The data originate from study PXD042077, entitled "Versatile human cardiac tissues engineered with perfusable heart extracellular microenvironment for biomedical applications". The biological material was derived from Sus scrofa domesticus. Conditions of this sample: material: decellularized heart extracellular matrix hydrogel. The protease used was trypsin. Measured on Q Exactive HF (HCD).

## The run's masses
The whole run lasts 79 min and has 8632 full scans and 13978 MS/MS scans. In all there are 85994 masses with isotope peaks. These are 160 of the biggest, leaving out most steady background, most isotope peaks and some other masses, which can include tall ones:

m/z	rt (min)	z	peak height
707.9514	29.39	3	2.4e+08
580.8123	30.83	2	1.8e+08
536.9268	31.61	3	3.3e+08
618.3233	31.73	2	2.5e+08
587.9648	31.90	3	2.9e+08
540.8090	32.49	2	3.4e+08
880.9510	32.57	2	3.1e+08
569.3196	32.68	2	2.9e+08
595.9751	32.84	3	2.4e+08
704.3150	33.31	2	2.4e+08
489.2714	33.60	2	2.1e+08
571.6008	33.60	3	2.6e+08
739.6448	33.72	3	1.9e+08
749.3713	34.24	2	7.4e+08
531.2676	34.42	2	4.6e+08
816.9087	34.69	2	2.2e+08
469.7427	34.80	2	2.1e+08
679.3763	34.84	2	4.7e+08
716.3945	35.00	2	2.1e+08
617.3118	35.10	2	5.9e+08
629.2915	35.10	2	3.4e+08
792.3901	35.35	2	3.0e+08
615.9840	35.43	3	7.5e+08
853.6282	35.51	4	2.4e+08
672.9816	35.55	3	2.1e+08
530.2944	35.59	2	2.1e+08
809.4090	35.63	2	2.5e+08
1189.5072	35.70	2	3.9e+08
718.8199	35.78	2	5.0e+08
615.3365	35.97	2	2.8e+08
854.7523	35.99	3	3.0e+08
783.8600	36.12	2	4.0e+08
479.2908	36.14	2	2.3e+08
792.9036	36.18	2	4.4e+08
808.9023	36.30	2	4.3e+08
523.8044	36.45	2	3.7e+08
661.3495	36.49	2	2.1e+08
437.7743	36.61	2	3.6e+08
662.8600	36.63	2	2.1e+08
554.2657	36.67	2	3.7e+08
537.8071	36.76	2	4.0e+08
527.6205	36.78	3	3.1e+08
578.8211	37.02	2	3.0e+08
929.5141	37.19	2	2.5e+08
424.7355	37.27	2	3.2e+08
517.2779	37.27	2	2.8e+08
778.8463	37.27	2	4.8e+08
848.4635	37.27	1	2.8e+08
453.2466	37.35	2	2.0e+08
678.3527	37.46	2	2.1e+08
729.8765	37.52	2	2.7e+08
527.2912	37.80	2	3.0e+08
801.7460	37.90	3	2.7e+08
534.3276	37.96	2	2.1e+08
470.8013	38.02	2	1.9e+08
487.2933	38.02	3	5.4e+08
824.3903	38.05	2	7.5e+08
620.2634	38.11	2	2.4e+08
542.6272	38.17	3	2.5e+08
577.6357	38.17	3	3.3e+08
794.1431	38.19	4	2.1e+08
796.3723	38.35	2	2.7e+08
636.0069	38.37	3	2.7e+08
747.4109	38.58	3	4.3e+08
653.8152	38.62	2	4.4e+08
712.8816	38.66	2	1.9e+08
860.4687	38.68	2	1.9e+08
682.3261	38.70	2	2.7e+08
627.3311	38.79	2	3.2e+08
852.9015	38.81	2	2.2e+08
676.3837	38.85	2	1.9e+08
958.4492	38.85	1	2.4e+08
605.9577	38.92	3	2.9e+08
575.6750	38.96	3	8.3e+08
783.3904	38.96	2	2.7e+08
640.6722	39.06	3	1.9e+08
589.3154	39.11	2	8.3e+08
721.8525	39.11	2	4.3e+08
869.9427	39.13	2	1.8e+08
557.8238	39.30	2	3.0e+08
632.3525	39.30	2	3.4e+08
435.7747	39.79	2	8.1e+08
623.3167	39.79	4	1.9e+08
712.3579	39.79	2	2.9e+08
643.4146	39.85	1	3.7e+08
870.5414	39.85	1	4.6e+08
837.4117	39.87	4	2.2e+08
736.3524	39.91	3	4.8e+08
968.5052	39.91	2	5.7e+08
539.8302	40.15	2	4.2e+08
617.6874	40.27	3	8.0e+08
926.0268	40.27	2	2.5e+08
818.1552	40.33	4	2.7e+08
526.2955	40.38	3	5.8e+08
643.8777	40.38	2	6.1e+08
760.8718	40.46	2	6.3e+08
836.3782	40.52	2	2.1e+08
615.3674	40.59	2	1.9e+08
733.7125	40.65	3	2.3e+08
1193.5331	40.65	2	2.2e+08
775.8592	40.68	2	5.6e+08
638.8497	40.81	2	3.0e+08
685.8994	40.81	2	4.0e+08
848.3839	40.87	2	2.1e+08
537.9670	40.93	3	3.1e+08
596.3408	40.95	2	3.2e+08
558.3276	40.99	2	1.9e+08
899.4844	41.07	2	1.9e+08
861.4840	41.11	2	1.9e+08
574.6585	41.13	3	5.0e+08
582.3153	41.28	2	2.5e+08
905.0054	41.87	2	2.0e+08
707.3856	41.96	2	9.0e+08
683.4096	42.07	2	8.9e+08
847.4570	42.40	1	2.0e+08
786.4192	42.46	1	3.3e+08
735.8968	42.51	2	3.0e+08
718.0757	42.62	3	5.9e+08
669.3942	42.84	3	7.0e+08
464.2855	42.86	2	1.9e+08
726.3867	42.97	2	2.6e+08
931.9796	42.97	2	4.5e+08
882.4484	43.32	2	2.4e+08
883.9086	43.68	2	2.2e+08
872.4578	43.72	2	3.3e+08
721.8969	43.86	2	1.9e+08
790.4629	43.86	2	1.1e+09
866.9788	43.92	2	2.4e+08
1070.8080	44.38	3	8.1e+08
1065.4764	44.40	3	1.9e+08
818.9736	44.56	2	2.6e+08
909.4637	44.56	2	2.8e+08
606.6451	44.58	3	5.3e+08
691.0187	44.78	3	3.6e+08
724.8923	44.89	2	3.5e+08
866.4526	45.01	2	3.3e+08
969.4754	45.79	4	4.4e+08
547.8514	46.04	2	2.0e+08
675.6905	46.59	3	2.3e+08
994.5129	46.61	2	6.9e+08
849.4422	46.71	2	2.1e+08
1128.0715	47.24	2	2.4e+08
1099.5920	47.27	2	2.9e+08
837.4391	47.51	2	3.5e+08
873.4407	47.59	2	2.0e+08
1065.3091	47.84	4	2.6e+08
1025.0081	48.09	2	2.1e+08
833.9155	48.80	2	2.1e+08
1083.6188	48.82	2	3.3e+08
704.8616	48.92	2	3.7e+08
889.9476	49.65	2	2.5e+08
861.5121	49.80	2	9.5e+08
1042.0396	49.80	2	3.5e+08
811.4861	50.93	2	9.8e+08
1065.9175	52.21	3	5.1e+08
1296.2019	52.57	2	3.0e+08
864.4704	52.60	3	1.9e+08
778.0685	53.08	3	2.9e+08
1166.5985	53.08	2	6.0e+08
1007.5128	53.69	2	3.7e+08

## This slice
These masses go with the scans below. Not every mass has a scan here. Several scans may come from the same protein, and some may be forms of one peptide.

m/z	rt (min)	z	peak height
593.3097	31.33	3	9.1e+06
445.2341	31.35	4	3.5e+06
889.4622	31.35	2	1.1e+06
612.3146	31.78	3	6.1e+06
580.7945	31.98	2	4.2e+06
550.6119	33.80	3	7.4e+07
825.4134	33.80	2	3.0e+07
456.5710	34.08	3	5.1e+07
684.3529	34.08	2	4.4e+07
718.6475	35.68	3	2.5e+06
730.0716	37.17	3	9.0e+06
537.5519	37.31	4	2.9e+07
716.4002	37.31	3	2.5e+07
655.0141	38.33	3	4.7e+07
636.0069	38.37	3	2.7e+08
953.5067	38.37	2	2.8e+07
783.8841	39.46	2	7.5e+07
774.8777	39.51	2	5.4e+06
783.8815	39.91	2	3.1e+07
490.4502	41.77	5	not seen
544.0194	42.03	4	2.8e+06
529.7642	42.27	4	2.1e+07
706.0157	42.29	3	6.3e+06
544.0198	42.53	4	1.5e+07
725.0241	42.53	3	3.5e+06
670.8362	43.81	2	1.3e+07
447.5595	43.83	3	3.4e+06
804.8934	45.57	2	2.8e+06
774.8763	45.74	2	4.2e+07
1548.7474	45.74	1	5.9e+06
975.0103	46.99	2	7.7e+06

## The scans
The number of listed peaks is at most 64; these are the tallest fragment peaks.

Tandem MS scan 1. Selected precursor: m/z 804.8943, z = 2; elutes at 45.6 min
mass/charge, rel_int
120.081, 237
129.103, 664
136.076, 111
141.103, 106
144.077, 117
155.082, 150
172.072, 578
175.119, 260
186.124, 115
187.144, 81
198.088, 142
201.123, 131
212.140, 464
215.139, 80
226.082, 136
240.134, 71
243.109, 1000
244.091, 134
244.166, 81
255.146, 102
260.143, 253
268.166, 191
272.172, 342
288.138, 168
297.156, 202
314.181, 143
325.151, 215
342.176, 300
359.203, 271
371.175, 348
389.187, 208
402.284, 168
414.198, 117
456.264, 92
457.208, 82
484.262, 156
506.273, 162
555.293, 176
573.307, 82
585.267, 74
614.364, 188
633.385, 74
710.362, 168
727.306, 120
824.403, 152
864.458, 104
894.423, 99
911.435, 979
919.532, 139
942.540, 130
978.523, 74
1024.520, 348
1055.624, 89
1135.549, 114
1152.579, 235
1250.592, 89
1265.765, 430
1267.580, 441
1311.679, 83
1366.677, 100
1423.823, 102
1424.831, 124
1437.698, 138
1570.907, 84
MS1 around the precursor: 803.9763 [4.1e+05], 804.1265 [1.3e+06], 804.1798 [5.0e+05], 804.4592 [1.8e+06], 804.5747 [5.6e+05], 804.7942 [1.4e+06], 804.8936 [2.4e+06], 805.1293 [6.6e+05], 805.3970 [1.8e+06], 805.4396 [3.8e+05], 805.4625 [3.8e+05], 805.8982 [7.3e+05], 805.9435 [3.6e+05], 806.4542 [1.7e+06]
Assignment: (+43.01)-QAVDQISNGFFSPR [0.90]
Source protein: Alpha-1,4 glucan phosphorylase (A0A4X1V5I1)
Explained peaks: 120.081: imm F; 144.077: a1; 172.072: b1; 175.119: y1; 201.123: IS internal; 226.082: b2-NH3; 243.109: b2; 244.091: DQ internal; 255.146: y2-NH3; 272.172: y2; 314.181: a3; 325.151: b3-NH3; 342.176: b3; 359.203: y3; 414.198: AVDQ internal; 457.208: b4; 506.273: y4; 585.267: b5; 710.362: y6; 824.403: y7; 911.435: y8; 1024.520: y9; 1135.549: y10-NH3; 1152.579: y10; 1250.592: b11; 1366.677: y12; 1437.698: y13

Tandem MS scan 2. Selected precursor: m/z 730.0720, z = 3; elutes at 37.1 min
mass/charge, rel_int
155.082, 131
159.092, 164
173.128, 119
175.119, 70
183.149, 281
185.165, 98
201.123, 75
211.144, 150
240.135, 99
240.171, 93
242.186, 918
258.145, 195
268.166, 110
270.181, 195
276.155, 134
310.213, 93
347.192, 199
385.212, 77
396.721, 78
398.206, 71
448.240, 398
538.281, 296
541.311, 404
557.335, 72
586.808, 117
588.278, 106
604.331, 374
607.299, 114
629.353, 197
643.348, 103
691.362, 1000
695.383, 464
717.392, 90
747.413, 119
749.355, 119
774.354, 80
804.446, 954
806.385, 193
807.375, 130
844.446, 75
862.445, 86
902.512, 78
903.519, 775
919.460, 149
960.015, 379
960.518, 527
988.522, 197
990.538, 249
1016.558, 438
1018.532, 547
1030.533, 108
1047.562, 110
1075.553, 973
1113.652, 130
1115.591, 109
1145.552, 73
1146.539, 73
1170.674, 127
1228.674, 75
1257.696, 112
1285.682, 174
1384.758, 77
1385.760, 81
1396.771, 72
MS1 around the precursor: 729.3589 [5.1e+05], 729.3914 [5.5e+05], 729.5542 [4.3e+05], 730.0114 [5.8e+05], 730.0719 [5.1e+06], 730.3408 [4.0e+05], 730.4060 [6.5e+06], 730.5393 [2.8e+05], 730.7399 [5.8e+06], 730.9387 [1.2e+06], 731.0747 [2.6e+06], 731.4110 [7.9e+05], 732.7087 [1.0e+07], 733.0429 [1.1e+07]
Assignment: unassigned

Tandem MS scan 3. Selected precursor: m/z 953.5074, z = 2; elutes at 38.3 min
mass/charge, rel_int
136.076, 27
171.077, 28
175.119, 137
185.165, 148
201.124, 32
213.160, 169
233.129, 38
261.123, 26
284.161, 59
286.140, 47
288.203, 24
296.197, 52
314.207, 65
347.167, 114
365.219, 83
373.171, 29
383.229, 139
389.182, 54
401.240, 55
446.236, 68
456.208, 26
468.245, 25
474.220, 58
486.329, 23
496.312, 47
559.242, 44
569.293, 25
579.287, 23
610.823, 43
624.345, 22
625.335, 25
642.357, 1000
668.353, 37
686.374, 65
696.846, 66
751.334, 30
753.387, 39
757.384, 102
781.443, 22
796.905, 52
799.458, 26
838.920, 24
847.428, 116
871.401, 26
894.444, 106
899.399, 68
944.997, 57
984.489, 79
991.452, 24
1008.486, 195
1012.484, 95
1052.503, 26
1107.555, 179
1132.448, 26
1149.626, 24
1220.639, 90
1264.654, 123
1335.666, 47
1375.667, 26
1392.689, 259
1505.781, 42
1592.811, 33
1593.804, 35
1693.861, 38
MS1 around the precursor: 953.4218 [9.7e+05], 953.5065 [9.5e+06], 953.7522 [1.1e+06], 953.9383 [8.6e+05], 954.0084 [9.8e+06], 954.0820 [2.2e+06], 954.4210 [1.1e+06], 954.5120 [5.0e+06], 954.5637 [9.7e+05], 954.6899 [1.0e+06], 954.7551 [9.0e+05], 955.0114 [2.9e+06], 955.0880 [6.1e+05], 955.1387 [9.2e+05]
Assignment: LVTSIGDIVNHDPVVGDR [0.99]
Source protein: Alpha-1,4 glucan phosphorylase (A0A4X1V5I1)
Explained peaks: 175.119: y1; 185.165: a2; 201.124: VT internal; 213.160: b2; 286.140: IGD internal; 296.197: b3-H2O; 314.207: b3; 347.167: y3; 373.171: SIGD internal; 383.229: b4-H2O; 401.240: b4; 446.236: y4; 468.245: PVVGD internal; 496.312: b5-H2O; 610.823: y11++; 624.345: y6-H2O; 625.335: y6-NH3; 642.357: y6; 686.374: b7; 696.846: y13++; 753.387: y14++; 757.384: y7; 781.443: b8-H2O; 796.905: y15++; 799.458: b8; 838.920: y16-NH3++; 847.428: y16++; 894.444: y8; 944.997: precursor-NH3++; 991.452: y9-NH3; 1008.486: y9; 1107.555: y10; 1149.626: b11; 1220.639: y11; 1264.654: b12; 1335.666: y12; 1375.667: y13-NH3; 1392.689: y13; 1505.781: y14; 1592.811: y15; 1593.804: y15 13C; 1693.861: y16

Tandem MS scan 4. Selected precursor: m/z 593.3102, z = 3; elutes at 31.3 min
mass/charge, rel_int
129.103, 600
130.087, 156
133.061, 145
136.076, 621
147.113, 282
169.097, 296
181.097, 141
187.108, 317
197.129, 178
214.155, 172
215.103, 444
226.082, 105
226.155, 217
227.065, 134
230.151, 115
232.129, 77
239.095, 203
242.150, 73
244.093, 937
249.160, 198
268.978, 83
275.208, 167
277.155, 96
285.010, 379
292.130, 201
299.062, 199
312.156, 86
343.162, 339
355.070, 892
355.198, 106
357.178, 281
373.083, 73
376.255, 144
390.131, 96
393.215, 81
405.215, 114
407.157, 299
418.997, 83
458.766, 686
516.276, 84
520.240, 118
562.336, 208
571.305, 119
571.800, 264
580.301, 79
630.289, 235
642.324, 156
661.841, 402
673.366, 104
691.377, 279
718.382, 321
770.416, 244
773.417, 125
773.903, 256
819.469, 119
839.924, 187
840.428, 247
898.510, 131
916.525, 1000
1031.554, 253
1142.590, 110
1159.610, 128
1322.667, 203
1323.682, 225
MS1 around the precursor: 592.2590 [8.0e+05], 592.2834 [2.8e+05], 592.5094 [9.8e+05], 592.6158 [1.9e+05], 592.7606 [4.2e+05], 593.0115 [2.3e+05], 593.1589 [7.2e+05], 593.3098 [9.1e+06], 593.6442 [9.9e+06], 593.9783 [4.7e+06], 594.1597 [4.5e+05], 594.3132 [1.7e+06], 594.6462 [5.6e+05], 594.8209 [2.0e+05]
Assignment: VDQLYQDPKEWTKK [0.99]
Source protein: Alpha-1,4 glucan phosphorylase (A0A4X1V5I1)
Explained peaks: 129.103: y1-H2O; 130.087: y1-NH3; 136.076: imm Y; 147.113: y1; 187.108: a2; 214.155: QL-CO internal; 215.103: b2; 226.155: PK internal; 230.151: TK internal; 242.150: QL internal; 244.093: DQ internal; 249.160: LY-CO internal; 275.208: y2; 277.155: LY internal; 292.130: YQ internal; 343.162: b3; 355.198: PKE internal; 357.178: DQL internal; 376.255: y3; 405.215: QLY internal; 407.157: YQD internal; 458.766: y7++; 516.276: y8++; 520.240: DQLY internal; 562.336: y4; 571.305: y9-H2O++; 571.800: y9-NH3++; 642.324: PKEWT internal; 661.841: y10++; 673.366: y5-H2O; 691.377: y5; 718.382: y11++; 770.416: PKEWTK internal; 773.903: y12-NH3++; 819.469: y6; 839.924: y13++; 840.428: y13++ 13C; 898.510: y7-H2O; 916.525: y7; 1031.554: y8; 1142.590: y9-NH3; 1159.610: y9; 1322.667: y10

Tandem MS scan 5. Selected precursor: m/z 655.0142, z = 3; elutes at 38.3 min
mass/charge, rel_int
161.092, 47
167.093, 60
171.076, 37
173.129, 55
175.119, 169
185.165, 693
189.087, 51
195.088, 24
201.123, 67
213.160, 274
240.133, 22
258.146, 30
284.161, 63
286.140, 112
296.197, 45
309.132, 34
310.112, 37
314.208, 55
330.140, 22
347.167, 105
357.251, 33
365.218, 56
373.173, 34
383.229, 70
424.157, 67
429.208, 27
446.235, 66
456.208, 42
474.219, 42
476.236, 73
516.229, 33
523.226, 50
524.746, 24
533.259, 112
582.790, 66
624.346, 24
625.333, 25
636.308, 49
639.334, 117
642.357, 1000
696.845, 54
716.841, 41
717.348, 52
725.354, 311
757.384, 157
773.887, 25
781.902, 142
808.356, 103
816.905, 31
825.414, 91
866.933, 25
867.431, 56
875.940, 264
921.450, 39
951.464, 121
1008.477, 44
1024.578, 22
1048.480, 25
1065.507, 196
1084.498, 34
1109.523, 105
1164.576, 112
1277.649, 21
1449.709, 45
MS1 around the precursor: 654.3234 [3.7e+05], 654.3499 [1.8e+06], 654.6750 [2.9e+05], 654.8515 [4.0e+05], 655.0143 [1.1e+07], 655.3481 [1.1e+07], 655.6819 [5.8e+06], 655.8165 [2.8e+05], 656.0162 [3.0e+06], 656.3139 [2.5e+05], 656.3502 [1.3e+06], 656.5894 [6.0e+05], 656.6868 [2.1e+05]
Compared with scan 3, the neutral mass is about 57.02 Da heavier. Recurring here: scan 3's b2, b3, y1, y3, y4, y6 and y7. Shifted by that mass, divided by the ion's charge: that scan's y8 to 951.464, y9 to 1065.507, y10 to 1164.576, y11 to 1277.649, y11++ to 639.334.
Assignment: LVTSIGDIVNH(+57.02)DPVVGDR [0.90]
Source protein: Alpha-1,4 glucan phosphorylase (A0A4X1V5I1)
Explained peaks: 161.092: TS-CO internal; 171.076: TS-H2O internal; 173.129: VT-CO internal; 175.119: y1; 185.165: a2; 189.087: TS internal; 201.123: VT internal; 213.160: b2; 240.133: SIG-H2O internal; 258.146: SIG internal; 286.140: IGD internal; 296.197: b3-H2O; 309.132: NH(+57.02) internal; 310.112: H(+57.02)D internal; 314.208: b3; 330.140: y3-NH3; 347.167: y3; 373.173: SIGD internal; 383.229: b4-H2O; 424.157: NH(+57.02)D internal; 429.208: y4-NH3; 446.235: y4; 476.236: y8++; 523.226: VNH(+57.02)D internal; 524.746: y9-NH3++; 533.259: y9++; 582.790: y10++; 624.346: y6-H2O; 625.333: y6-NH3; 639.334: y11++; 642.357: y6; 696.845: y12++; 716.841: y13-NH3++; 717.348: y13-NH3++ 13C; 725.354: y13++; 757.384: y7; 781.902: y14++; 816.905: y15-NH3++; 825.414: y15++; 866.933: y16-H2O++; 867.431: y16-NH3++; 875.940: y16++; 951.464: y8; 1048.480: y9-NH3; 1065.507: y9; 1164.576: y10; 1277.649: y11; 1449.709: y13

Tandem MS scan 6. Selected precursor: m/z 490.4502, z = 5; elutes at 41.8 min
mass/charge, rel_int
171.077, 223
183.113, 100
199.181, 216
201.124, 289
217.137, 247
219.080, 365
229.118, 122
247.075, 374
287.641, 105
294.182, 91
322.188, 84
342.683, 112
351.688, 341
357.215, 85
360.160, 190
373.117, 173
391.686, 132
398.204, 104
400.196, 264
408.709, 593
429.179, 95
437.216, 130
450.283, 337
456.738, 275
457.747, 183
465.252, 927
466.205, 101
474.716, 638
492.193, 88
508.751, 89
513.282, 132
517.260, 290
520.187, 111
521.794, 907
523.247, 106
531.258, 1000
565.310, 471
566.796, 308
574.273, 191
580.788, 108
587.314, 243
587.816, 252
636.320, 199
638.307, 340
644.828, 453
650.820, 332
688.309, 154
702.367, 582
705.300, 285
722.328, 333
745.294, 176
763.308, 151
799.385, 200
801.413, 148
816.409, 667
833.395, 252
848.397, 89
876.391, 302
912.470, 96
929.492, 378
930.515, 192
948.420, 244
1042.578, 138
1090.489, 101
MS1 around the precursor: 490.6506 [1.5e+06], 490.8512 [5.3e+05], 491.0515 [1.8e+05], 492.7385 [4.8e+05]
Assignment: (+57.02)-KPDC(+57.02)FKDLVDMLLNHDRFK [0.70]; else none of these [0.30]
Source protein: Alpha-1,4 glucan phosphorylase (A0A4X1V5I1), if the peptide is right
Explained peaks: 201.124: DL-CO internal; 219.080: DM-CO internal; 229.118: DL internal; 247.075: DM internal; 294.182: y2; 342.683: y5-H2O++; 351.688: y5++; 357.215: KDL internal; 360.160: DML internal; 373.117: PDC(+57.02) internal; 398.204: b3; 400.196: y6-NH3++; 408.709: y6++; 450.283: y3; 456.738: y7-NH3++; 465.252: y7++; 466.205: b7-NH3++; 474.716: b7++; 513.282: y8-NH3++; 520.187: PDC(+57.02)F internal; 521.794: y8++; 531.258: b8++; 565.310: y4; 580.788: b9++; 587.314: y9++; 587.816: y9++ 13C; 636.320: y10-NH3++; 638.307: b10++; 644.828: y10++; 702.367: y5; 705.300: b5; 763.308: PDC(+57.02)FKD internal; 799.385: y6-NH3; 816.409: y6; 833.395: b6; 912.470: y7-NH3; 929.492: y7; 948.420: b7; 1042.578: y8

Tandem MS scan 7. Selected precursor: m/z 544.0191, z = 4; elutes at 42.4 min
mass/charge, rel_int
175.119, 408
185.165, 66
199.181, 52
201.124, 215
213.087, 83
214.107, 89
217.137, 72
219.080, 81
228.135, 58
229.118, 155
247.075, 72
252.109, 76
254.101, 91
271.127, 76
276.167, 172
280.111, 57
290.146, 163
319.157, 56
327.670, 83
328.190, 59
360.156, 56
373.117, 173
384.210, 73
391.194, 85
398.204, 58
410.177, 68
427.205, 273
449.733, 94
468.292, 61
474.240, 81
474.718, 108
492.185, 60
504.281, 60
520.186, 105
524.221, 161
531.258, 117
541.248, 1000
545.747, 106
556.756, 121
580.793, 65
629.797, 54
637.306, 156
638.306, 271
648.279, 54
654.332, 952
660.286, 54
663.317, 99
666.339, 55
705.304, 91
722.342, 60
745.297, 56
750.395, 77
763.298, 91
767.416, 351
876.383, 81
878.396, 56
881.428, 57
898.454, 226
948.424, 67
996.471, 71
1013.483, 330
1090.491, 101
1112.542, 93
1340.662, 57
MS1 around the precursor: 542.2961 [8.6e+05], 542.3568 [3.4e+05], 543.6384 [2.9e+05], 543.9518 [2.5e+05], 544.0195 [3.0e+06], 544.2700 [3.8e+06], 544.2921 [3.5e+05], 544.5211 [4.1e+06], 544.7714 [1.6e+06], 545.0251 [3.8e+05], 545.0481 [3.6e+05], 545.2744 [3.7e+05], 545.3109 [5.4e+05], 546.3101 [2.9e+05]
Assignment: (+57.02)-KPDC(+57.02)FKDLVDMLLNHDR [0.90]
Source protein: Alpha-1,4 glucan phosphorylase (A0A4X1V5I1)
Explained peaks: 175.119: y1; 201.124: DL-CO internal; 213.087: PD internal; 214.107: y3++; 219.080: DM-CO internal; 228.135: LN internal; 229.118: DL internal; 247.075: DM internal; 252.109: NH internal; 271.127: y4++; 290.146: y2; 319.157: y5-NH3++; 327.670: y5++; 360.156: DML internal; 373.117: PDC(+57.02) internal; 384.210: y6++; 391.194: FKD internal; 398.204: b3; 410.177: y3-NH3; 427.205: y3; 449.733: y7++; 474.718: b7++; 504.281: FKDL internal; 520.186: PDC(+57.02)F internal; 524.221: y4-NH3; 531.258: b8++; 541.248: y4; 580.793: b9++; 629.797: b10-NH3++; 637.306: y5-NH3; 638.306: b10++; 648.279: PDC(+57.02)FK internal; 654.332: y5; 663.317: y16+++; 705.304: b5; 750.395: y6-NH3; 767.416: y6; 881.428: y7-NH3; 898.454: y7; 948.424: b7; 1013.483: y8; 1112.542: y9; 1340.662: y11

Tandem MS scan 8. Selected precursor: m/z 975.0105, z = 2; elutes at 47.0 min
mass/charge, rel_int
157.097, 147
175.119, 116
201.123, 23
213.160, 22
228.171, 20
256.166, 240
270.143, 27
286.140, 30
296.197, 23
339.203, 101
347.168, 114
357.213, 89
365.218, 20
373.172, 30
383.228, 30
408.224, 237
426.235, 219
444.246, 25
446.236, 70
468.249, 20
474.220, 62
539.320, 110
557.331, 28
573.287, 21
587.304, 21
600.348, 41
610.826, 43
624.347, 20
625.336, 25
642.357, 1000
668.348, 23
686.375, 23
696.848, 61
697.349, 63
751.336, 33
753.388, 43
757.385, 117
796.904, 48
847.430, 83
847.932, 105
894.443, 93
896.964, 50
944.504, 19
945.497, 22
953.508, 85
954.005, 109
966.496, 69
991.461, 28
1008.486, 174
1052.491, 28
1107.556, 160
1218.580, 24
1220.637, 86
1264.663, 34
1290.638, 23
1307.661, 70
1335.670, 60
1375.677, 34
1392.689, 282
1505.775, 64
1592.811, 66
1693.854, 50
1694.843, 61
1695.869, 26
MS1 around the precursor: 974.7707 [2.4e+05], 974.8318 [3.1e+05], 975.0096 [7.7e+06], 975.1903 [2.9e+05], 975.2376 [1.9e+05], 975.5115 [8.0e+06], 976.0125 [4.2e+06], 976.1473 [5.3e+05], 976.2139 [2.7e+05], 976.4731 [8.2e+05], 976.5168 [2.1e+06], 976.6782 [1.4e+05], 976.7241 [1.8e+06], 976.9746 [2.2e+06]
Relative to scan 5, this peptide measures about 14.01 Da lighter. The peaks in common include scan 5's y1, y3, y4, y6 and y7.
Assignment: (+43.01)-LVTSIGDIVNHDPVVGDR [0.75]; else none of these [0.25]
Source protein: Alpha-1,4 glucan phosphorylase (A0A4X1V5I1), if the peptide is right
Explained peaks: 157.097: b1; 175.119: y1; 201.123: VT internal; 213.160: IV internal; 228.171: a2; 256.166: b2; 286.140: IGD internal; 296.197: PVV internal; 339.203: b3-H2O; 347.168: y3; 357.213: b3; 373.172: SIGD internal; 426.235: b4-H2O; 444.246: b4; 446.236: y4; 468.249: PVVGD internal; 539.320: b5-H2O; 557.331: b5; 610.826: y11++; 624.347: y6-H2O; 625.336: y6-NH3; 642.357: y6; 696.848: y13++; 697.349: y13++ 13C; 753.388: y14++; 757.385: y7; 796.904: y15++; 847.430: y16++; 847.932: y16++ 13C; 894.443: y8; 896.964: y17++; 966.496: precursor-NH3++; 991.461: y9-NH3; 1008.486: y9; 1107.556: y10; 1220.637: y11; 1290.638: b12-NH3; 1307.661: b12; 1335.670: y12; 1392.689: y13; 1505.775: y14; 1592.811: y15; 1693.854: y16; 1694.843: y16 13C

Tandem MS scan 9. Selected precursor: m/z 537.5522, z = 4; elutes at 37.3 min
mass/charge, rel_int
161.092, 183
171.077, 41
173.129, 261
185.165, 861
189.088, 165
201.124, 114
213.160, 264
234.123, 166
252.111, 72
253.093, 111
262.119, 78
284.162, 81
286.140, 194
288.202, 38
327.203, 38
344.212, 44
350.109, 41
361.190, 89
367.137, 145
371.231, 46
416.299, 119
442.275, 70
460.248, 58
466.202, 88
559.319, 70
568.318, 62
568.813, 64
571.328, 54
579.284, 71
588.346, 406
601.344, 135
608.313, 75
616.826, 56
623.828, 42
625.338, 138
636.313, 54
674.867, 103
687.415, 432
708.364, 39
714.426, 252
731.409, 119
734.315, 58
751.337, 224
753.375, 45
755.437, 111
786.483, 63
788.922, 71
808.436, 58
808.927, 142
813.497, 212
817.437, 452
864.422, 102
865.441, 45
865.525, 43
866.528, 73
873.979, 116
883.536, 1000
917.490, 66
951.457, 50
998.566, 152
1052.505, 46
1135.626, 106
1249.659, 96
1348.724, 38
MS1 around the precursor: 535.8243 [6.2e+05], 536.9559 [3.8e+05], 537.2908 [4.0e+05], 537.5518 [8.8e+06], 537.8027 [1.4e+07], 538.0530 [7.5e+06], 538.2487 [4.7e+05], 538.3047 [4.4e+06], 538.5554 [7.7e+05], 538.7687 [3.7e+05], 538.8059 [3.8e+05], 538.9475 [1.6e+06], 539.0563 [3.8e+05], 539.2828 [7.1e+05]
Against scan 5, the neutral mass is about 184.16 Da heavier. Shared peaks include that scan's b2. Shifted by that mass, divided by the ion's charge: that scan's y8 to 1135.626 (y10 here), y8++ to 568.318 (y10++ here), y9 to 1249.659 (y11 here), y9++ to 625.338 (y11++ here), y10 to 1348.724 (y12 here).
Assignment: LVTSIGDIVNHDPVVGDRLK [0.99]
Source protein: Alpha-1,4 glucan phosphorylase (A0A4X1V5I1)
Explained peaks: 161.092: TS-CO internal; 171.077: TS-H2O internal; 173.129: VT-CO internal; 185.165: a2; 189.088: TS internal; 201.124: VT internal; 213.160: b2; 252.111: NH internal; 253.093: HD internal; 286.140: IGD internal; 327.203: IVN internal; 344.212: y6++; 367.137: NHD internal; 416.299: y3; 442.275: y8++; 466.202: VNHD internal; 559.319: y10-H2O++; 568.318: y10++; 571.328: y5-NH3; 588.346: y5; 616.826: y11-NH3++; 623.828: b12-H2O++; 625.338: y11++; 674.867: y12++; 687.415: y6; 731.409: y13++; 786.483: y7; 788.922: y14++; 808.436: y15-H2O++; 808.927: b16++; 817.437: y15++; 865.525: y8-H2O; 873.979: y16++; 883.536: y8; 917.490: y17++; 998.566: y9; 1135.626: y10; 1249.659: y11; 1348.724: y12
Likely also present: NFVINVVNR (2+, m/z 537.81): 262.119: b2; 361.190: b3; 601.344: y5; 714.426: y6; 813.497: y7

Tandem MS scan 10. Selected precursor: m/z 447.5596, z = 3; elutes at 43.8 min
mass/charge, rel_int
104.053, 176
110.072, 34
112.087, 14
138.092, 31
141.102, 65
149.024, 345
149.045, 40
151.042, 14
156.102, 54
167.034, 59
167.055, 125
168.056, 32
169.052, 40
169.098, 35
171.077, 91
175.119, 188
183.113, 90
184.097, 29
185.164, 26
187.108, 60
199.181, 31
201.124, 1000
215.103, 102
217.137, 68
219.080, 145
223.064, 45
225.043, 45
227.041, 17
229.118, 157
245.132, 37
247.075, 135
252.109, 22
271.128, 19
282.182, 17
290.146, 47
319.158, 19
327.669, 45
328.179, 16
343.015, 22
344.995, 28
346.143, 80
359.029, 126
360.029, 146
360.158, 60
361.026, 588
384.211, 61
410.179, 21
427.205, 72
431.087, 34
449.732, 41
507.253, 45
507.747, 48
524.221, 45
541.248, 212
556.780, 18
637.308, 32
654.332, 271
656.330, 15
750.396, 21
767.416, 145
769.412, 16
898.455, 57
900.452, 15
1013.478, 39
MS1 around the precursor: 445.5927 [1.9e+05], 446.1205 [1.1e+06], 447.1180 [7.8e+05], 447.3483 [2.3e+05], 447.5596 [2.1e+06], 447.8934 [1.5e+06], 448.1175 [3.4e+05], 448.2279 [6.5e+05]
Against scan 7, the neutral mass is about 832.39 Da lighter. The peaks in common include scan 7's y4++, y5, y5++, y6, y6++, y7, y7++ and y8.
Assignment: DLVDMLLNHDR [0.99]
Source protein: Alpha-1,4 glucan phosphorylase (A0A4X1V5I1)
Explained peaks: 104.053: imm M; 110.072: imm H; 112.087: imm R-NH3; 175.119: y1; 187.108: VD-CO internal; 201.124: a2; 215.103: VD internal; 217.137: ML-CO internal; 219.080: DM-CO internal; 229.118: b2; 245.132: ML internal; 247.075: DM internal; 252.109: NH internal; 271.128: y4++; 290.146: y2; 319.158: y5-NH3++; 327.669: y5++; 346.143: VDM internal; 360.158: DML internal; 384.211: y6++; 410.179: y3-NH3; 427.205: y3; 449.732: y7++; 524.221: y4-NH3; 541.248: y4; 556.780: y9++; 637.308: y5-NH3; 654.332: y5; 750.396: y6-NH3; 767.416: y6; 898.455: y7; 1013.478: y8

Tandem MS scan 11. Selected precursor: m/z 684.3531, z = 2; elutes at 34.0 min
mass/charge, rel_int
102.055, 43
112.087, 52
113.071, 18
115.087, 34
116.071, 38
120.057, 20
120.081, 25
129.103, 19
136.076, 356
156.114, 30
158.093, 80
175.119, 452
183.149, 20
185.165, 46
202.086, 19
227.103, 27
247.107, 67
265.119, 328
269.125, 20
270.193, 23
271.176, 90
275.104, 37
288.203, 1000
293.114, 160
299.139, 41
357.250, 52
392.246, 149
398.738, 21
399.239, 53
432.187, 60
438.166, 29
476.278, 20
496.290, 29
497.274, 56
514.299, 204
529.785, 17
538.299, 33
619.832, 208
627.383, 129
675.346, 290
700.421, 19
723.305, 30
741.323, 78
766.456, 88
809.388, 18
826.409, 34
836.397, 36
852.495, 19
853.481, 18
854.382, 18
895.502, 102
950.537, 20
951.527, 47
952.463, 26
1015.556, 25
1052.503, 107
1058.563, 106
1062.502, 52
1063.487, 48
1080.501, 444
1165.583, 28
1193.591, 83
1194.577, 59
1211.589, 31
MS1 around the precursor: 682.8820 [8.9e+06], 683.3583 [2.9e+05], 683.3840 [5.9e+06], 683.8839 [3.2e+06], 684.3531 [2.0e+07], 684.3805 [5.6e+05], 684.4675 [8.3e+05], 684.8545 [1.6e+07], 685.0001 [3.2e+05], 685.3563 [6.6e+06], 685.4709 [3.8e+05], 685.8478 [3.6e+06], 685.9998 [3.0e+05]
Assignment: EYYERLPELR [0.99]
Source protein: Alpha-1,4 glucan phosphorylase (A0A4X1V5I1)
Explained peaks: 102.055: a1; 112.087: imm R-NH3; 136.076: imm Y; 158.093: y1-NH3; 175.119: y1; 227.103: PE internal; 265.119: a2; 270.193: y2-H2O; 271.176: y2-NH3; 275.104: b2-H2O; 288.203: y2; 293.114: b2; 392.246: y6++; 399.239: y3-H2O; 438.166: b3-H2O; 496.290: y4-H2O; 497.274: y4-NH3; 514.299: y4; 529.785: y8-NH3++; 538.299: y8++; 619.832: y9++; 627.383: y5; 675.346: precursor-H2O++; 723.305: b5-H2O; 741.323: b5; 766.456: y6-NH3; 836.397: b6-H2O; 895.502: y7-NH3; 1052.503: a8; 1058.563: y8-NH3; 1080.501: b8; 1165.583: a9; 1193.591: b9

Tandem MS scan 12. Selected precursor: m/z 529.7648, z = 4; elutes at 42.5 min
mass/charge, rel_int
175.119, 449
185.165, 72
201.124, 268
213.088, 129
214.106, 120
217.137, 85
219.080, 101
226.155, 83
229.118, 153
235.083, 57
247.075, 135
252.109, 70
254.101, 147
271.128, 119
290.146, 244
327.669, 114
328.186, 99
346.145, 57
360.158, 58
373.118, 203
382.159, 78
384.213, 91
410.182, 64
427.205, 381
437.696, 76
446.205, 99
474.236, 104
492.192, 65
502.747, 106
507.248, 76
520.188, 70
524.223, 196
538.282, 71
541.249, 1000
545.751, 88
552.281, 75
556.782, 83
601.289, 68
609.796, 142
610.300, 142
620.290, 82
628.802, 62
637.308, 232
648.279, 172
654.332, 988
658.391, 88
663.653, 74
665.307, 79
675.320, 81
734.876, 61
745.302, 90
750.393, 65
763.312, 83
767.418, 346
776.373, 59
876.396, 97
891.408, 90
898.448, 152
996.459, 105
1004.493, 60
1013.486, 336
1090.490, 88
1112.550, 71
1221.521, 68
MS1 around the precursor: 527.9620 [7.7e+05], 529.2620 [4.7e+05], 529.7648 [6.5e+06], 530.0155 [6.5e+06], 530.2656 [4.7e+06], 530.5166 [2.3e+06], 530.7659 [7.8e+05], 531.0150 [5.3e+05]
Against scan 7, this peptide measures about 57.02 Da lighter. Shared peaks include scan 7's y4++, y5, y5++, y6, y6++, y7, y8 and y9. Shifted by that mass, divided by the ion's charge: that scan's b5 to 648.279, b7 to 891.408, b7++ to 446.205, b8++ to 502.747, b9++ to 552.281.
Assignment: KPDC(+57.02)FKDLVDMLLNHDR [0.99]
Source protein: Alpha-1,4 glucan phosphorylase (A0A4X1V5I1)
Explained peaks: 175.119: y1; 201.124: DL-CO internal; 213.088: PD internal; 214.106: y3++; 219.080: DM-CO internal; 226.155: b2; 229.118: DL internal; 247.075: DM internal; 252.109: NH internal; 271.128: y4++; 290.146: y2; 327.669: y5++; 328.186: DLV internal; 346.145: VDM internal; 360.158: DML internal; 373.118: PDC(+57.02) internal; 384.213: y6++; 410.182: y3-NH3; 427.205: y3; 437.696: b7-NH3++; 446.205: b7++; 502.747: b8++; 507.248: y8++; 520.188: PDC(+57.02)F internal; 524.223: y4-NH3; 541.249: y4; 552.281: b9++; 556.782: y9++; 601.289: b10-NH3++; 609.796: b10++; 610.300: b10++ 13C; 620.290: a5; 637.308: y5-NH3; 648.279: b5; 654.332: y5; 675.320: b11++; 734.876: y12++; 750.393: y6-NH3; 763.312: PDC(+57.02)FKD internal; 767.418: y6; 776.373: b6; 891.408: b7; 898.448: y7; 996.459: y8-NH3; 1004.493: b8; 1013.486: y8; 1112.550: y9

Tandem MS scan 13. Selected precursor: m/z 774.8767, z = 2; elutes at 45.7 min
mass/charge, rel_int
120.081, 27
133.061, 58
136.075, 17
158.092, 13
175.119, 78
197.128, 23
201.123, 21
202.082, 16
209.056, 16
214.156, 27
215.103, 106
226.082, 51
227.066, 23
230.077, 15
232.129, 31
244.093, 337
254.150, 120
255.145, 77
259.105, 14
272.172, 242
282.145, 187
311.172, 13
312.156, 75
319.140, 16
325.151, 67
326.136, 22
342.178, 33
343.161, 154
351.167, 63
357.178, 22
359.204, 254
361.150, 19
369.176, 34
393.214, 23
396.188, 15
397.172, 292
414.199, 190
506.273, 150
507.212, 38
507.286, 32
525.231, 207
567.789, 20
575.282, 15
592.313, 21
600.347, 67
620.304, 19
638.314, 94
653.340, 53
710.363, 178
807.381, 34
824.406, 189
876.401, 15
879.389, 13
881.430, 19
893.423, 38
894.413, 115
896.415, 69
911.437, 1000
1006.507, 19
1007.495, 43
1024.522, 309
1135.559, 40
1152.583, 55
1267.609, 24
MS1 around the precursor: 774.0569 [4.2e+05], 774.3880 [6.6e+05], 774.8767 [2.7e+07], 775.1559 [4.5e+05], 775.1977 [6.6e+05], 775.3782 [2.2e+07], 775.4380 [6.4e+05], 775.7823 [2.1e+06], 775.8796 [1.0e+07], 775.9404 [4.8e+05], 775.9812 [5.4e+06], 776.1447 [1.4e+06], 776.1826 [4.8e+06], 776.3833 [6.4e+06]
Compared with scan 1, this peptide measures about 60.04 Da lighter. Recurring here: that scan's y2, y3, y4, y6, y7, y8, y9 and y10. Shifted by that mass: scan 1's b3 to 282.145, b4 to 397.172, b5 to 525.231.
Assignment: (-17.03)-QAVDQISNGFFSPR [0.99]
Source protein: Alpha-1,4 glucan phosphorylase (A0A4X1V5I1)
Explained peaks: 120.081: imm F; 158.092: y1-NH3; 175.119: y1; 201.123: IS internal; 202.082: SN internal; 215.103: VD internal; 244.093: DQ internal; 254.150: a3; 255.145: y2-NH3; 259.105: SNG internal; 272.172: y2; 282.145: b3; 319.140: NGF internal; 342.178: y3-NH3; 343.161: VDQ internal; 357.178: DQI internal; 359.204: y3; 369.176: a4; 397.172: b4; 414.199: AVDQ internal; 506.273: y4; 525.231: b5; 567.789: y10-H2O++; 620.304: b6-H2O; 638.314: b6; 653.340: y5; 710.363: y6; 807.381: y7-NH3; 824.406: y7; 879.389: b9-NH3; 893.423: y8-H2O; 894.413: y8-NH3; 896.415: b9; 911.437: y8; 1006.507: y9-H2O; 1007.495: y9-NH3; 1024.522: y9; 1135.559: y10-NH3; 1152.583: y10; 1267.609: y11

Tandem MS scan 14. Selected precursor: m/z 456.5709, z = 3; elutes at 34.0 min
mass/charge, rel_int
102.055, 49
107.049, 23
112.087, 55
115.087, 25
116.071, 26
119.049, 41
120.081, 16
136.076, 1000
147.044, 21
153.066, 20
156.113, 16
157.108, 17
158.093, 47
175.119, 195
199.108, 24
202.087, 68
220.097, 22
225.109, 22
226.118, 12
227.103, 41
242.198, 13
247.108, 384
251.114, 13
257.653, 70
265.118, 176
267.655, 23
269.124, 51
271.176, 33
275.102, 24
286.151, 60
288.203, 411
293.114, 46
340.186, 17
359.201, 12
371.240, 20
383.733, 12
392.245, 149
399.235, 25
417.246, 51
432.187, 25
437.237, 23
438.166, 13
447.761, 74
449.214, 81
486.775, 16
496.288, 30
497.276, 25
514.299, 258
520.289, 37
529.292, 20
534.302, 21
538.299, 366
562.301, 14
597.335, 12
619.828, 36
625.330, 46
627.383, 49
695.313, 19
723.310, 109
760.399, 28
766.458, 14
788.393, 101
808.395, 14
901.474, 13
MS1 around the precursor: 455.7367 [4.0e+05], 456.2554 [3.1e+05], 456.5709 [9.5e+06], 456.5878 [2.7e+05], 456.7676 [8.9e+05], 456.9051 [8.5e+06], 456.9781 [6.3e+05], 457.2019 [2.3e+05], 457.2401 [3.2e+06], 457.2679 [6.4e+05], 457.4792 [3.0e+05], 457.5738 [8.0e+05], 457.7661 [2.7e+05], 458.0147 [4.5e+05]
The same neutral mass as scan 11, at another charge and at about the same time. Recurring here: that scan's b2, y1, y2, y4, y5, y6++, y8++ and y9++.
Assignment: EYYERLPELR [0.99]
Source protein: Alpha-1,4 glucan phosphorylase (A0A4X1V5I1)
Explained peaks: 102.055: a1; 112.087: imm R-NH3; 136.076: imm Y; 157.108: y1-H2O; 158.093: y1-NH3; 175.119: y1; 199.108: PE-CO internal; 227.103: PE internal; 257.653: y4++; 265.118: a2; 271.176: y2-NH3; 275.102: b2-H2O; 286.151: ER internal; 288.203: y2; 293.114: b2; 340.186: LPE internal; 359.201: y8+++; 383.733: y6-NH3++; 392.245: y6++; 399.235: y3-H2O; 417.246: y3; 438.166: b3-H2O; 447.761: y7-H2O++; 449.214: YER internal; 496.288: y4-H2O; 497.276: y4-NH3; 514.299: y4; 529.292: y8-H2O++; 538.299: y8++; 562.301: YERL internal; 619.828: y9++; 627.383: y5; 723.310: b5-H2O; 766.458: y6-NH3

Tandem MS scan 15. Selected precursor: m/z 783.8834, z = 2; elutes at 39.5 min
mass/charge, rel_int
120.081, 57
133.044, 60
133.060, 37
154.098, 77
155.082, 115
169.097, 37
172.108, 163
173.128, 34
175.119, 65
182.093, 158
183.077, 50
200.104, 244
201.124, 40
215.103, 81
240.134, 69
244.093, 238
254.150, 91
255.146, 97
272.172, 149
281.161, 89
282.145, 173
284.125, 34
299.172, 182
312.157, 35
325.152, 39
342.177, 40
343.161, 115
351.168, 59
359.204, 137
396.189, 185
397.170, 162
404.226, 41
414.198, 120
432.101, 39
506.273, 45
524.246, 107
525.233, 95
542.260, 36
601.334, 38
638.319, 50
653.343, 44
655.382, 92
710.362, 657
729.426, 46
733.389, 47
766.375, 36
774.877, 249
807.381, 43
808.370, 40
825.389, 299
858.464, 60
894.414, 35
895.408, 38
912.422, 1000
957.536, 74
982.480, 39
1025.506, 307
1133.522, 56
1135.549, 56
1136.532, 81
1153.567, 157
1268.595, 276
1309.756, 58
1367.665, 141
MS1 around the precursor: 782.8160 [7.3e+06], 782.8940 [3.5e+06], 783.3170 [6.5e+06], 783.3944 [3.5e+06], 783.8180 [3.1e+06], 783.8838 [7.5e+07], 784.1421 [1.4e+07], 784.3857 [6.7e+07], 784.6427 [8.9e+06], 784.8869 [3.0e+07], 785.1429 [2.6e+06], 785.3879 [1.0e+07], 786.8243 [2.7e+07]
Against scan 13, the neutral mass is about 18.01 Da heavier. Recurring here: scan 13's y1, y2, y3, y4, y5 and y6.
Assignment: QAVDQISN(+0.98)GFFSPR [0.99]
Source protein: Alpha-1,4 glucan phosphorylase (A0A4X1V5I1)
Explained peaks: 120.081: imm F; 172.108: a2; 173.128: IS-CO internal; 175.119: y1; 182.093: b2-H2O; 183.077: b2-NH3; 200.104: b2; 201.124: IS internal; 215.103: VD internal; 244.093: DQ internal; 255.146: y2-NH3; 272.172: y2; 281.161: b3-H2O; 282.145: b3-NH3; 299.172: b3; 342.177: y3-NH3; 343.161: VDQ internal; 359.204: y3; 396.189: b4-H2O; 397.170: b4-NH3; 414.198: b4; 506.273: y4; 524.246: b5-H2O; 525.233: b5-NH3; 542.260: b5; 638.319: b6-NH3; 653.343: y5; 710.362: y6; 774.877: precursor-H2O++; 807.381: y7-H2O; 808.370: y7-NH3; 825.389: y7; 894.414: y8-H2O; 912.422: y8; 1025.506: y9; 1135.549: y10-H2O; 1136.532: y10-NH3; 1153.567: y10; 1268.595: y11; 1367.665: y12

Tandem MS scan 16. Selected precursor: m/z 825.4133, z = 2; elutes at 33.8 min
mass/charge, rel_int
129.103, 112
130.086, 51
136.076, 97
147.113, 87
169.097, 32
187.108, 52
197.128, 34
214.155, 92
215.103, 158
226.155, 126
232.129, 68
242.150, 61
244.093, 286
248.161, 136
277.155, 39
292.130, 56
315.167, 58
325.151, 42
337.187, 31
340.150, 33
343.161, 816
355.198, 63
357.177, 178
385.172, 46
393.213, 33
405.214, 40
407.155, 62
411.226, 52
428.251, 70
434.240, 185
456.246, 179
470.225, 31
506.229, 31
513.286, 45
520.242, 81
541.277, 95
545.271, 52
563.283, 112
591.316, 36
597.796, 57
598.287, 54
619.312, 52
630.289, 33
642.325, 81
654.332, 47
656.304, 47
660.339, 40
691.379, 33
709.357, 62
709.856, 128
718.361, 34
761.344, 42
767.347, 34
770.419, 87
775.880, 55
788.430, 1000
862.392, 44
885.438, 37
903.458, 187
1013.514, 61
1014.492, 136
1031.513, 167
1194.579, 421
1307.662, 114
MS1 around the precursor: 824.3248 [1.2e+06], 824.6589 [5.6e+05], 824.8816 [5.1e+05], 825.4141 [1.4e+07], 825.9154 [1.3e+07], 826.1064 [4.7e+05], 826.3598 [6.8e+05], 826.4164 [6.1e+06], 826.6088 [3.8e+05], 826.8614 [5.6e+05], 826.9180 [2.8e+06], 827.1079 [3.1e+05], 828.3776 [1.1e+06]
Relative to scan 4, this peptide measures about 128.10 Da lighter. The peaks in common include that scan's b2, b3 and y1. Shifted by that mass: scan 4's y3 to 248.161 (y2 here), y4 to 434.240 (y3 here), y5 to 563.283 (y4 here), y6 to 691.379 (y5 here), y7 to 788.430 (y6 here).
Assignment: VDQLYQDPKEWTK [0.99]
Source protein: Alpha-1,4 glucan phosphorylase (A0A4X1V5I1)
Explained peaks: 129.103: y1-H2O; 130.086: y1-NH3; 136.076: imm Y; 147.113: y1; 187.108: a2; 214.155: QL-CO internal; 215.103: b2; 226.155: PK internal; 242.150: QL internal; 244.093: DQ internal; 248.161: y2; 277.155: LY internal; 292.130: YQ internal; 315.167: a3; 325.151: b3-H2O; 337.187: PKE-H2O internal; 343.161: b3; 355.198: PKE internal; 357.177: DQL internal; 405.214: QLY internal; 407.155: YQD internal; 428.251: a4; 434.240: y3; 456.246: b4; 470.225: DPKE internal; 520.242: DQLY internal; 541.277: PKEW internal; 545.271: y4-H2O; 563.283: y4; 591.316: a5; 597.796: y9++; 619.312: b5; 642.325: PKEWT internal; 654.332: y10++; 691.379: y5; 709.357: y11-H2O++; 709.856: y11-NH3++; 718.361: y11++; 770.419: y6-H2O; 775.880: y12++; 788.430: y6; 862.392: b7; 903.458: y7; 1013.514: y8-H2O; 1014.492: y8-NH3; 1031.513: y8; 1194.579: y9; 1307.662: y10

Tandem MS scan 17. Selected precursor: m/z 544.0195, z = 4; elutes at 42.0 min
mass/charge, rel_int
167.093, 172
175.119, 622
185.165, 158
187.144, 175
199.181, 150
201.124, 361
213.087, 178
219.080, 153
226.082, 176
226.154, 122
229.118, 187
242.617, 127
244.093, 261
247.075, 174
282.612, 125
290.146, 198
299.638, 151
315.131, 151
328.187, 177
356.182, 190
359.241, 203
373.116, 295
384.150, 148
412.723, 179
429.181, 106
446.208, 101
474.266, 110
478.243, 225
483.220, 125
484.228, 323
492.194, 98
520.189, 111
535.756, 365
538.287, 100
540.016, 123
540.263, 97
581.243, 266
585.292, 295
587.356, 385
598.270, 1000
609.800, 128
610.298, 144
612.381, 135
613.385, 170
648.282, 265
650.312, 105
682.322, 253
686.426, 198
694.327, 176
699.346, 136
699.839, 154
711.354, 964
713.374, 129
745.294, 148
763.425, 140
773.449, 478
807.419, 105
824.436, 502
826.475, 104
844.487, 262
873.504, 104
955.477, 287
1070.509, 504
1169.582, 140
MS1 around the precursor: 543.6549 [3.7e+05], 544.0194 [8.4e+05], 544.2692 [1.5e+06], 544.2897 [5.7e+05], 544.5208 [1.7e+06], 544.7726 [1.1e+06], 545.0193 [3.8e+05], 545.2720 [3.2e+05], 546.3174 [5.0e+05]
Relative to scan 12, the neutral mass is about 57.02 Da heavier. Recurring here: that scan's b2, b5, b7++, b10++, y1 and y2. Moved by the same mass, divided by the ion's charge: scan 12's y3 to 484.228, y3++ to 242.617, y4 to 598.270, y4++ to 299.638, y5 to 711.354.
Assignment: KPDC(+57.02)FKDLVDMLLNH(+57.02)DR [0.90]
Source protein: Alpha-1,4 glucan phosphorylase (A0A4X1V5I1)
Explained peaks: 175.119: y1; 201.124: DL-CO internal; 213.087: PD internal; 219.080: DM-CO internal; 226.154: b2; 229.118: DL internal; 242.617: y3++; 247.075: DM internal; 290.146: y2; 299.638: y4++; 328.187: DLV internal; 356.182: y5++; 373.116: PDC(+57.02) internal; 412.723: y6++; 446.208: b7++; 478.243: y7++; 484.228: y3; 520.189: PDC(+57.02)F internal; 535.756: y8++; 581.243: y4-NH3; 585.292: y9++; 598.270: y4; 609.800: b10++; 610.298: b10++ 13C; 648.282: b5; 682.322: y16+++; 694.327: y5-NH3; 699.346: y11++; 711.354: y5; 807.419: y6-NH3; 824.436: y6; 955.477: y7; 1070.509: y8; 1169.582: y9

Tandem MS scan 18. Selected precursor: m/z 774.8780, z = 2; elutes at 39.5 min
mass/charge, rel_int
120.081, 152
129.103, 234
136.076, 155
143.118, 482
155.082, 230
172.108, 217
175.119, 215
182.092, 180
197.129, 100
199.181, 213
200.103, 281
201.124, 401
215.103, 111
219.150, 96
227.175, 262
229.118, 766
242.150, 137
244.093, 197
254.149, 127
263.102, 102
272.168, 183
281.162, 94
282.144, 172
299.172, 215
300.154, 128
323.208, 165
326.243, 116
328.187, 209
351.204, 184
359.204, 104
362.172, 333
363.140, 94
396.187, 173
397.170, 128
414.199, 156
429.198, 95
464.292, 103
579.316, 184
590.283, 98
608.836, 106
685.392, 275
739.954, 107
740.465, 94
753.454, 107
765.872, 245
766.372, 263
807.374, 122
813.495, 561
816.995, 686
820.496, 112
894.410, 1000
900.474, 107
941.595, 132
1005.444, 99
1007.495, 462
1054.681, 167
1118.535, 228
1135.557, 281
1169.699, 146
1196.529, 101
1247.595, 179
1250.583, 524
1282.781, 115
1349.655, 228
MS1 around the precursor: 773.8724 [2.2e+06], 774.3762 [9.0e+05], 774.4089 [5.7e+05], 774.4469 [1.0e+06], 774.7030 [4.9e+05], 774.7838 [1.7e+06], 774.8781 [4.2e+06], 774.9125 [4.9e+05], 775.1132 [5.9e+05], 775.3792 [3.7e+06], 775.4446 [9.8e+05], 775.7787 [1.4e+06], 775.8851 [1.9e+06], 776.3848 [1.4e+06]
Relative to scan 15, the neutral mass is about 18.01 Da lighter. Shared peaks include scan 15's b2, b3, b4, y1 and y3. Shifted by that mass: that scan's y7 to 807.374, y8 to 894.410, y9 to 1007.495, y10 to 1135.557, y11 to 1250.583.
Assignment: QAVDQISN(-17.03)GFFSPR [0.70]; else none of these [0.30]
Source protein: Alpha-1,4 glucan phosphorylase (A0A4X1V5I1), if the peptide is right
Explained peaks: 120.081: imm F; 172.108: a2; 175.119: y1; 182.092: b2-H2O; 200.103: b2; 201.124: IS internal; 215.103: VD internal; 242.150: QI internal; 244.093: DQ internal; 281.162: b3-H2O; 282.144: b3-NH3; 299.172: b3; 359.204: y3; 396.187: b4-H2O; 397.170: b4-NH3; 414.199: b4; 765.872: precursor-H2O++; 766.372: precursor-H2O++ 13C; 807.374: y7; 894.410: y8; 1007.495: y9; 1118.535: y10-NH3; 1135.557: y10; 1250.583: y11; 1349.655: y12

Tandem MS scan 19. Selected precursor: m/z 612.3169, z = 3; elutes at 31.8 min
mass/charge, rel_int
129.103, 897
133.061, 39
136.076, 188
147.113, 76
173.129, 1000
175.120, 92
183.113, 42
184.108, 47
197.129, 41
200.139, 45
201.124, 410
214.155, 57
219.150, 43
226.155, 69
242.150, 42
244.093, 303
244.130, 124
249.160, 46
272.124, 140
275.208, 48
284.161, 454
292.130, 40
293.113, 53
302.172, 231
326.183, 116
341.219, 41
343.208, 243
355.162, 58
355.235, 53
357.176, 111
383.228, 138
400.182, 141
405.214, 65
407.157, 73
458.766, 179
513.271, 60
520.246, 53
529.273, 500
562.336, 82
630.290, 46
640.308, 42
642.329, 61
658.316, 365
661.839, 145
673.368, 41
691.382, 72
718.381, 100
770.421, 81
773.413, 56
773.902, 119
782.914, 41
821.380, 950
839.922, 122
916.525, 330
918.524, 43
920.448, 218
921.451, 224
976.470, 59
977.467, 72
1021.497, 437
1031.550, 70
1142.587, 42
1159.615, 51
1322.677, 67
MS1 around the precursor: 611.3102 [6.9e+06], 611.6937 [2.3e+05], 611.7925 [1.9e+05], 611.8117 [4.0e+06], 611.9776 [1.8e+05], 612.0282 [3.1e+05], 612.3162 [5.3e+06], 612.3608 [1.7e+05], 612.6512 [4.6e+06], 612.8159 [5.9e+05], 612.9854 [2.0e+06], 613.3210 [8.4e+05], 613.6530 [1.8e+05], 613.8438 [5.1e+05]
Compared with scan 4, the neutral mass is about 57.02 Da heavier. The peaks in common include that scan's y7, y7++, y8, y9, y10, y10++, y11++ and y13++. Shifted by that mass: that scan's b2 to 272.124, b3 to 400.182.
Assignment: (+57.02)-VDQLYQDPKEWTKK [0.85]; else none of these [0.15]
Source protein: Alpha-1,4 glucan phosphorylase (A0A4X1V5I1)
Explained peaks: 129.103: a1; 136.076: imm Y; 147.113: y1; 244.130: a2; 272.124: b2; 275.208: y2; 357.176: DQL internal; 400.182: b3; 405.214: QLY internal; 407.157: YQD internal; 458.766: y7++; 513.271: b4; 562.336: y4; 642.329: PKEWT internal; 658.316: b5-H2O; 661.839: y10++; 673.368: y5-H2O; 691.382: y5; 718.381: y11++; 770.421: PKEWTK internal; 773.413: y12-H2O++; 773.902: y12-NH3++; 839.922: y13++; 916.525: y7; 1031.550: y8; 1142.587: y9-NH3; 1159.615: y9; 1322.677: y10

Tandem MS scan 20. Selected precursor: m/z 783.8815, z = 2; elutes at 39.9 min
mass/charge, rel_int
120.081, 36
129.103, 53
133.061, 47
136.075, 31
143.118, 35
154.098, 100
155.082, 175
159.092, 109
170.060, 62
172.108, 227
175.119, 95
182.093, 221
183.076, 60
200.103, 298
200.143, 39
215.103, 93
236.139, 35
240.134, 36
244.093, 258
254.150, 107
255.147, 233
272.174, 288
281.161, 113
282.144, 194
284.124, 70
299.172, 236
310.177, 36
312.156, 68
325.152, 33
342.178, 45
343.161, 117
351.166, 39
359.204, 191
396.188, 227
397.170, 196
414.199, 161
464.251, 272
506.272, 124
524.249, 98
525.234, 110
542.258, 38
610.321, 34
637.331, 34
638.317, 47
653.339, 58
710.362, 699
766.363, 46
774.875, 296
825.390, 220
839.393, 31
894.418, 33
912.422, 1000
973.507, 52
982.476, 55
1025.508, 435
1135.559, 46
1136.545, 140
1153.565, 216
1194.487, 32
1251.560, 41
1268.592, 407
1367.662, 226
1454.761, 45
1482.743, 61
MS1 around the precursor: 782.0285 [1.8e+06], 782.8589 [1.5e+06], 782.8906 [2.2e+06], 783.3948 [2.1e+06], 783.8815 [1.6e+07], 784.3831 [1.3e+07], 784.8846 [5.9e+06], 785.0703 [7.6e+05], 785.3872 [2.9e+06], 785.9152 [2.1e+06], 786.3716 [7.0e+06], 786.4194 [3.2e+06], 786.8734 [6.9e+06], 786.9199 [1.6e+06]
The same precursor as scan 15 and at about the same time. Shared peaks include that scan's y5, y6, y7, y8, y9, y10, y11 and y12.
Assignment: QAVDQISN(+0.98)GFFSPR [0.99]
Source protein: Alpha-1,4 glucan phosphorylase (A0A4X1V5I1)
Explained peaks: 120.081: imm F; 172.108: a2; 175.119: y1; 182.093: b2-H2O; 183.076: b2-NH3; 200.103: b2; 215.103: VD internal; 244.093: DQ internal; 255.147: y2-NH3; 272.174: y2; 281.161: b3-H2O; 282.144: b3-NH3; 299.172: b3; 342.178: y3-NH3; 343.161: VDQ internal; 359.204: y3; 396.188: b4-H2O; 397.170: b4-NH3; 414.199: b4; 506.272: y4; 524.249: b5-H2O; 525.234: b5-NH3; 542.258: b5; 637.331: b6-H2O; 638.317: b6-NH3; 653.339: y5; 710.362: y6; 774.875: precursor-H2O++; 825.390: y7; 839.393: b8-H2O; 894.418: y8-H2O; 912.422: y8; 1025.508: y9; 1135.559: y10-H2O; 1136.545: y10-NH3; 1153.565: y10; 1251.560: y11-NH3; 1268.592: y11; 1367.662: y12

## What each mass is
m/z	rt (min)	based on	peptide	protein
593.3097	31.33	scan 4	VDQLYQDPKEWTKK	Alpha-1,4 glucan phosphorylase (A0A4X1V5I1)
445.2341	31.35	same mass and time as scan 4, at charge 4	VDQLYQDPKEWTKK	Alpha-1,4 glucan phosphorylase (A0A4X1V5I1)
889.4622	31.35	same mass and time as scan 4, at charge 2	VDQLYQDPKEWTKK	Alpha-1,4 glucan phosphorylase (A0A4X1V5I1)
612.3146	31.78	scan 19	(+57.02)-VDQLYQDPKEWTKK	Alpha-1,4 glucan phosphorylase (A0A4X1V5I1)
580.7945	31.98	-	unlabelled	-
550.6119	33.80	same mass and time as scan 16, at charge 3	VDQLYQDPKEWTK	Alpha-1,4 glucan phosphorylase (A0A4X1V5I1)
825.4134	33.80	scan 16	VDQLYQDPKEWTK	Alpha-1,4 glucan phosphorylase (A0A4X1V5I1)
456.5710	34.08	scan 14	EYYERLPELR	Alpha-1,4 glucan phosphorylase (A0A4X1V5I1)
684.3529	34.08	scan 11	EYYERLPELR	Alpha-1,4 glucan phosphorylase (A0A4X1V5I1)
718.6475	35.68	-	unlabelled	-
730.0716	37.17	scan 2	unlabelled	-
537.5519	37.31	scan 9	LVTSIGDIVNHDPVVGDRLK	Alpha-1,4 glucan phosphorylase (A0A4X1V5I1)
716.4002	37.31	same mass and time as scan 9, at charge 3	LVTSIGDIVNHDPVVGDRLK	Alpha-1,4 glucan phosphorylase (A0A4X1V5I1)
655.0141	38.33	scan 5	LVTSIGDIVNH(+57.02)DPVVGDR	Alpha-1,4 glucan phosphorylase (A0A4X1V5I1)
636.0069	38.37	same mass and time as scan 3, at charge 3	LVTSIGDIVNHDPVVGDR	Alpha-1,4 glucan phosphorylase (A0A4X1V5I1)
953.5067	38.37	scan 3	LVTSIGDIVNHDPVVGDR	Alpha-1,4 glucan phosphorylase (A0A4X1V5I1)
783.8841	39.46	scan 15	QAVDQISN(+0.98)GFFSPR	Alpha-1,4 glucan phosphorylase (A0A4X1V5I1)
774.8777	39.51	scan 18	QAVDQISN(-17.03)GFFSPR (uncertain)	Alpha-1,4 glucan phosphorylase (A0A4X1V5I1), if the peptide is right
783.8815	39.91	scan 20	QAVDQISN(+0.98)GFFSPR	Alpha-1,4 glucan phosphorylase (A0A4X1V5I1)
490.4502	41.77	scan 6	(+57.02)-KPDC(+57.02)FKDLVDMLLNHDRFK (uncertain)	Alpha-1,4 glucan phosphorylase (A0A4X1V5I1), if the peptide is right
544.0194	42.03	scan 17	KPDC(+57.02)FKDLVDMLLNH(+57.02)DR	Alpha-1,4 glucan phosphorylase (A0A4X1V5I1)
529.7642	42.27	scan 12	KPDC(+57.02)FKDLVDMLLNHDR	Alpha-1,4 glucan phosphorylase (A0A4X1V5I1)
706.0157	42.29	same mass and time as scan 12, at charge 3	KPDC(+57.02)FKDLVDMLLNHDR	Alpha-1,4 glucan phosphorylase (A0A4X1V5I1)
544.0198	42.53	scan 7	(+57.02)-KPDC(+57.02)FKDLVDMLLNHDR	Alpha-1,4 glucan phosphorylase (A0A4X1V5I1)
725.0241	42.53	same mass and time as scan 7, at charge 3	(+57.02)-KPDC(+57.02)FKDLVDMLLNHDR	Alpha-1,4 glucan phosphorylase (A0A4X1V5I1)
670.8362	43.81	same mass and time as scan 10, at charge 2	DLVDMLLNHDR	Alpha-1,4 glucan phosphorylase (A0A4X1V5I1)
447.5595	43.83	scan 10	DLVDMLLNHDR	Alpha-1,4 glucan phosphorylase (A0A4X1V5I1)
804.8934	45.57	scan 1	(+43.01)-QAVDQISNGFFSPR	Alpha-1,4 glucan phosphorylase (A0A4X1V5I1)
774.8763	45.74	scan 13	(-17.03)-QAVDQISNGFFSPR	Alpha-1,4 glucan phosphorylase (A0A4X1V5I1)
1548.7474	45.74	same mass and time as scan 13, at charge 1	(-17.03)-QAVDQISNGFFSPR	Alpha-1,4 glucan phosphorylase (A0A4X1V5I1)
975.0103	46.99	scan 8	(+43.01)-LVTSIGDIVNHDPVVGDR (uncertain)	Alpha-1,4 glucan phosphorylase (A0A4X1V5I1), if the peptide is right

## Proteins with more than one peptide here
- Scans 1, 3, 4, 5, 7, 9, 10, 11, 12, 13, 14, 15, 16, 17, 19 and 20: 8 peptides of Alpha-1,4 glucan phosphorylase (A0A4X1V5I1). These scans cover residues 623-642, 731-771 and 788-801 of its 843 residues. Scans 6, 8 and 18 may belong here too.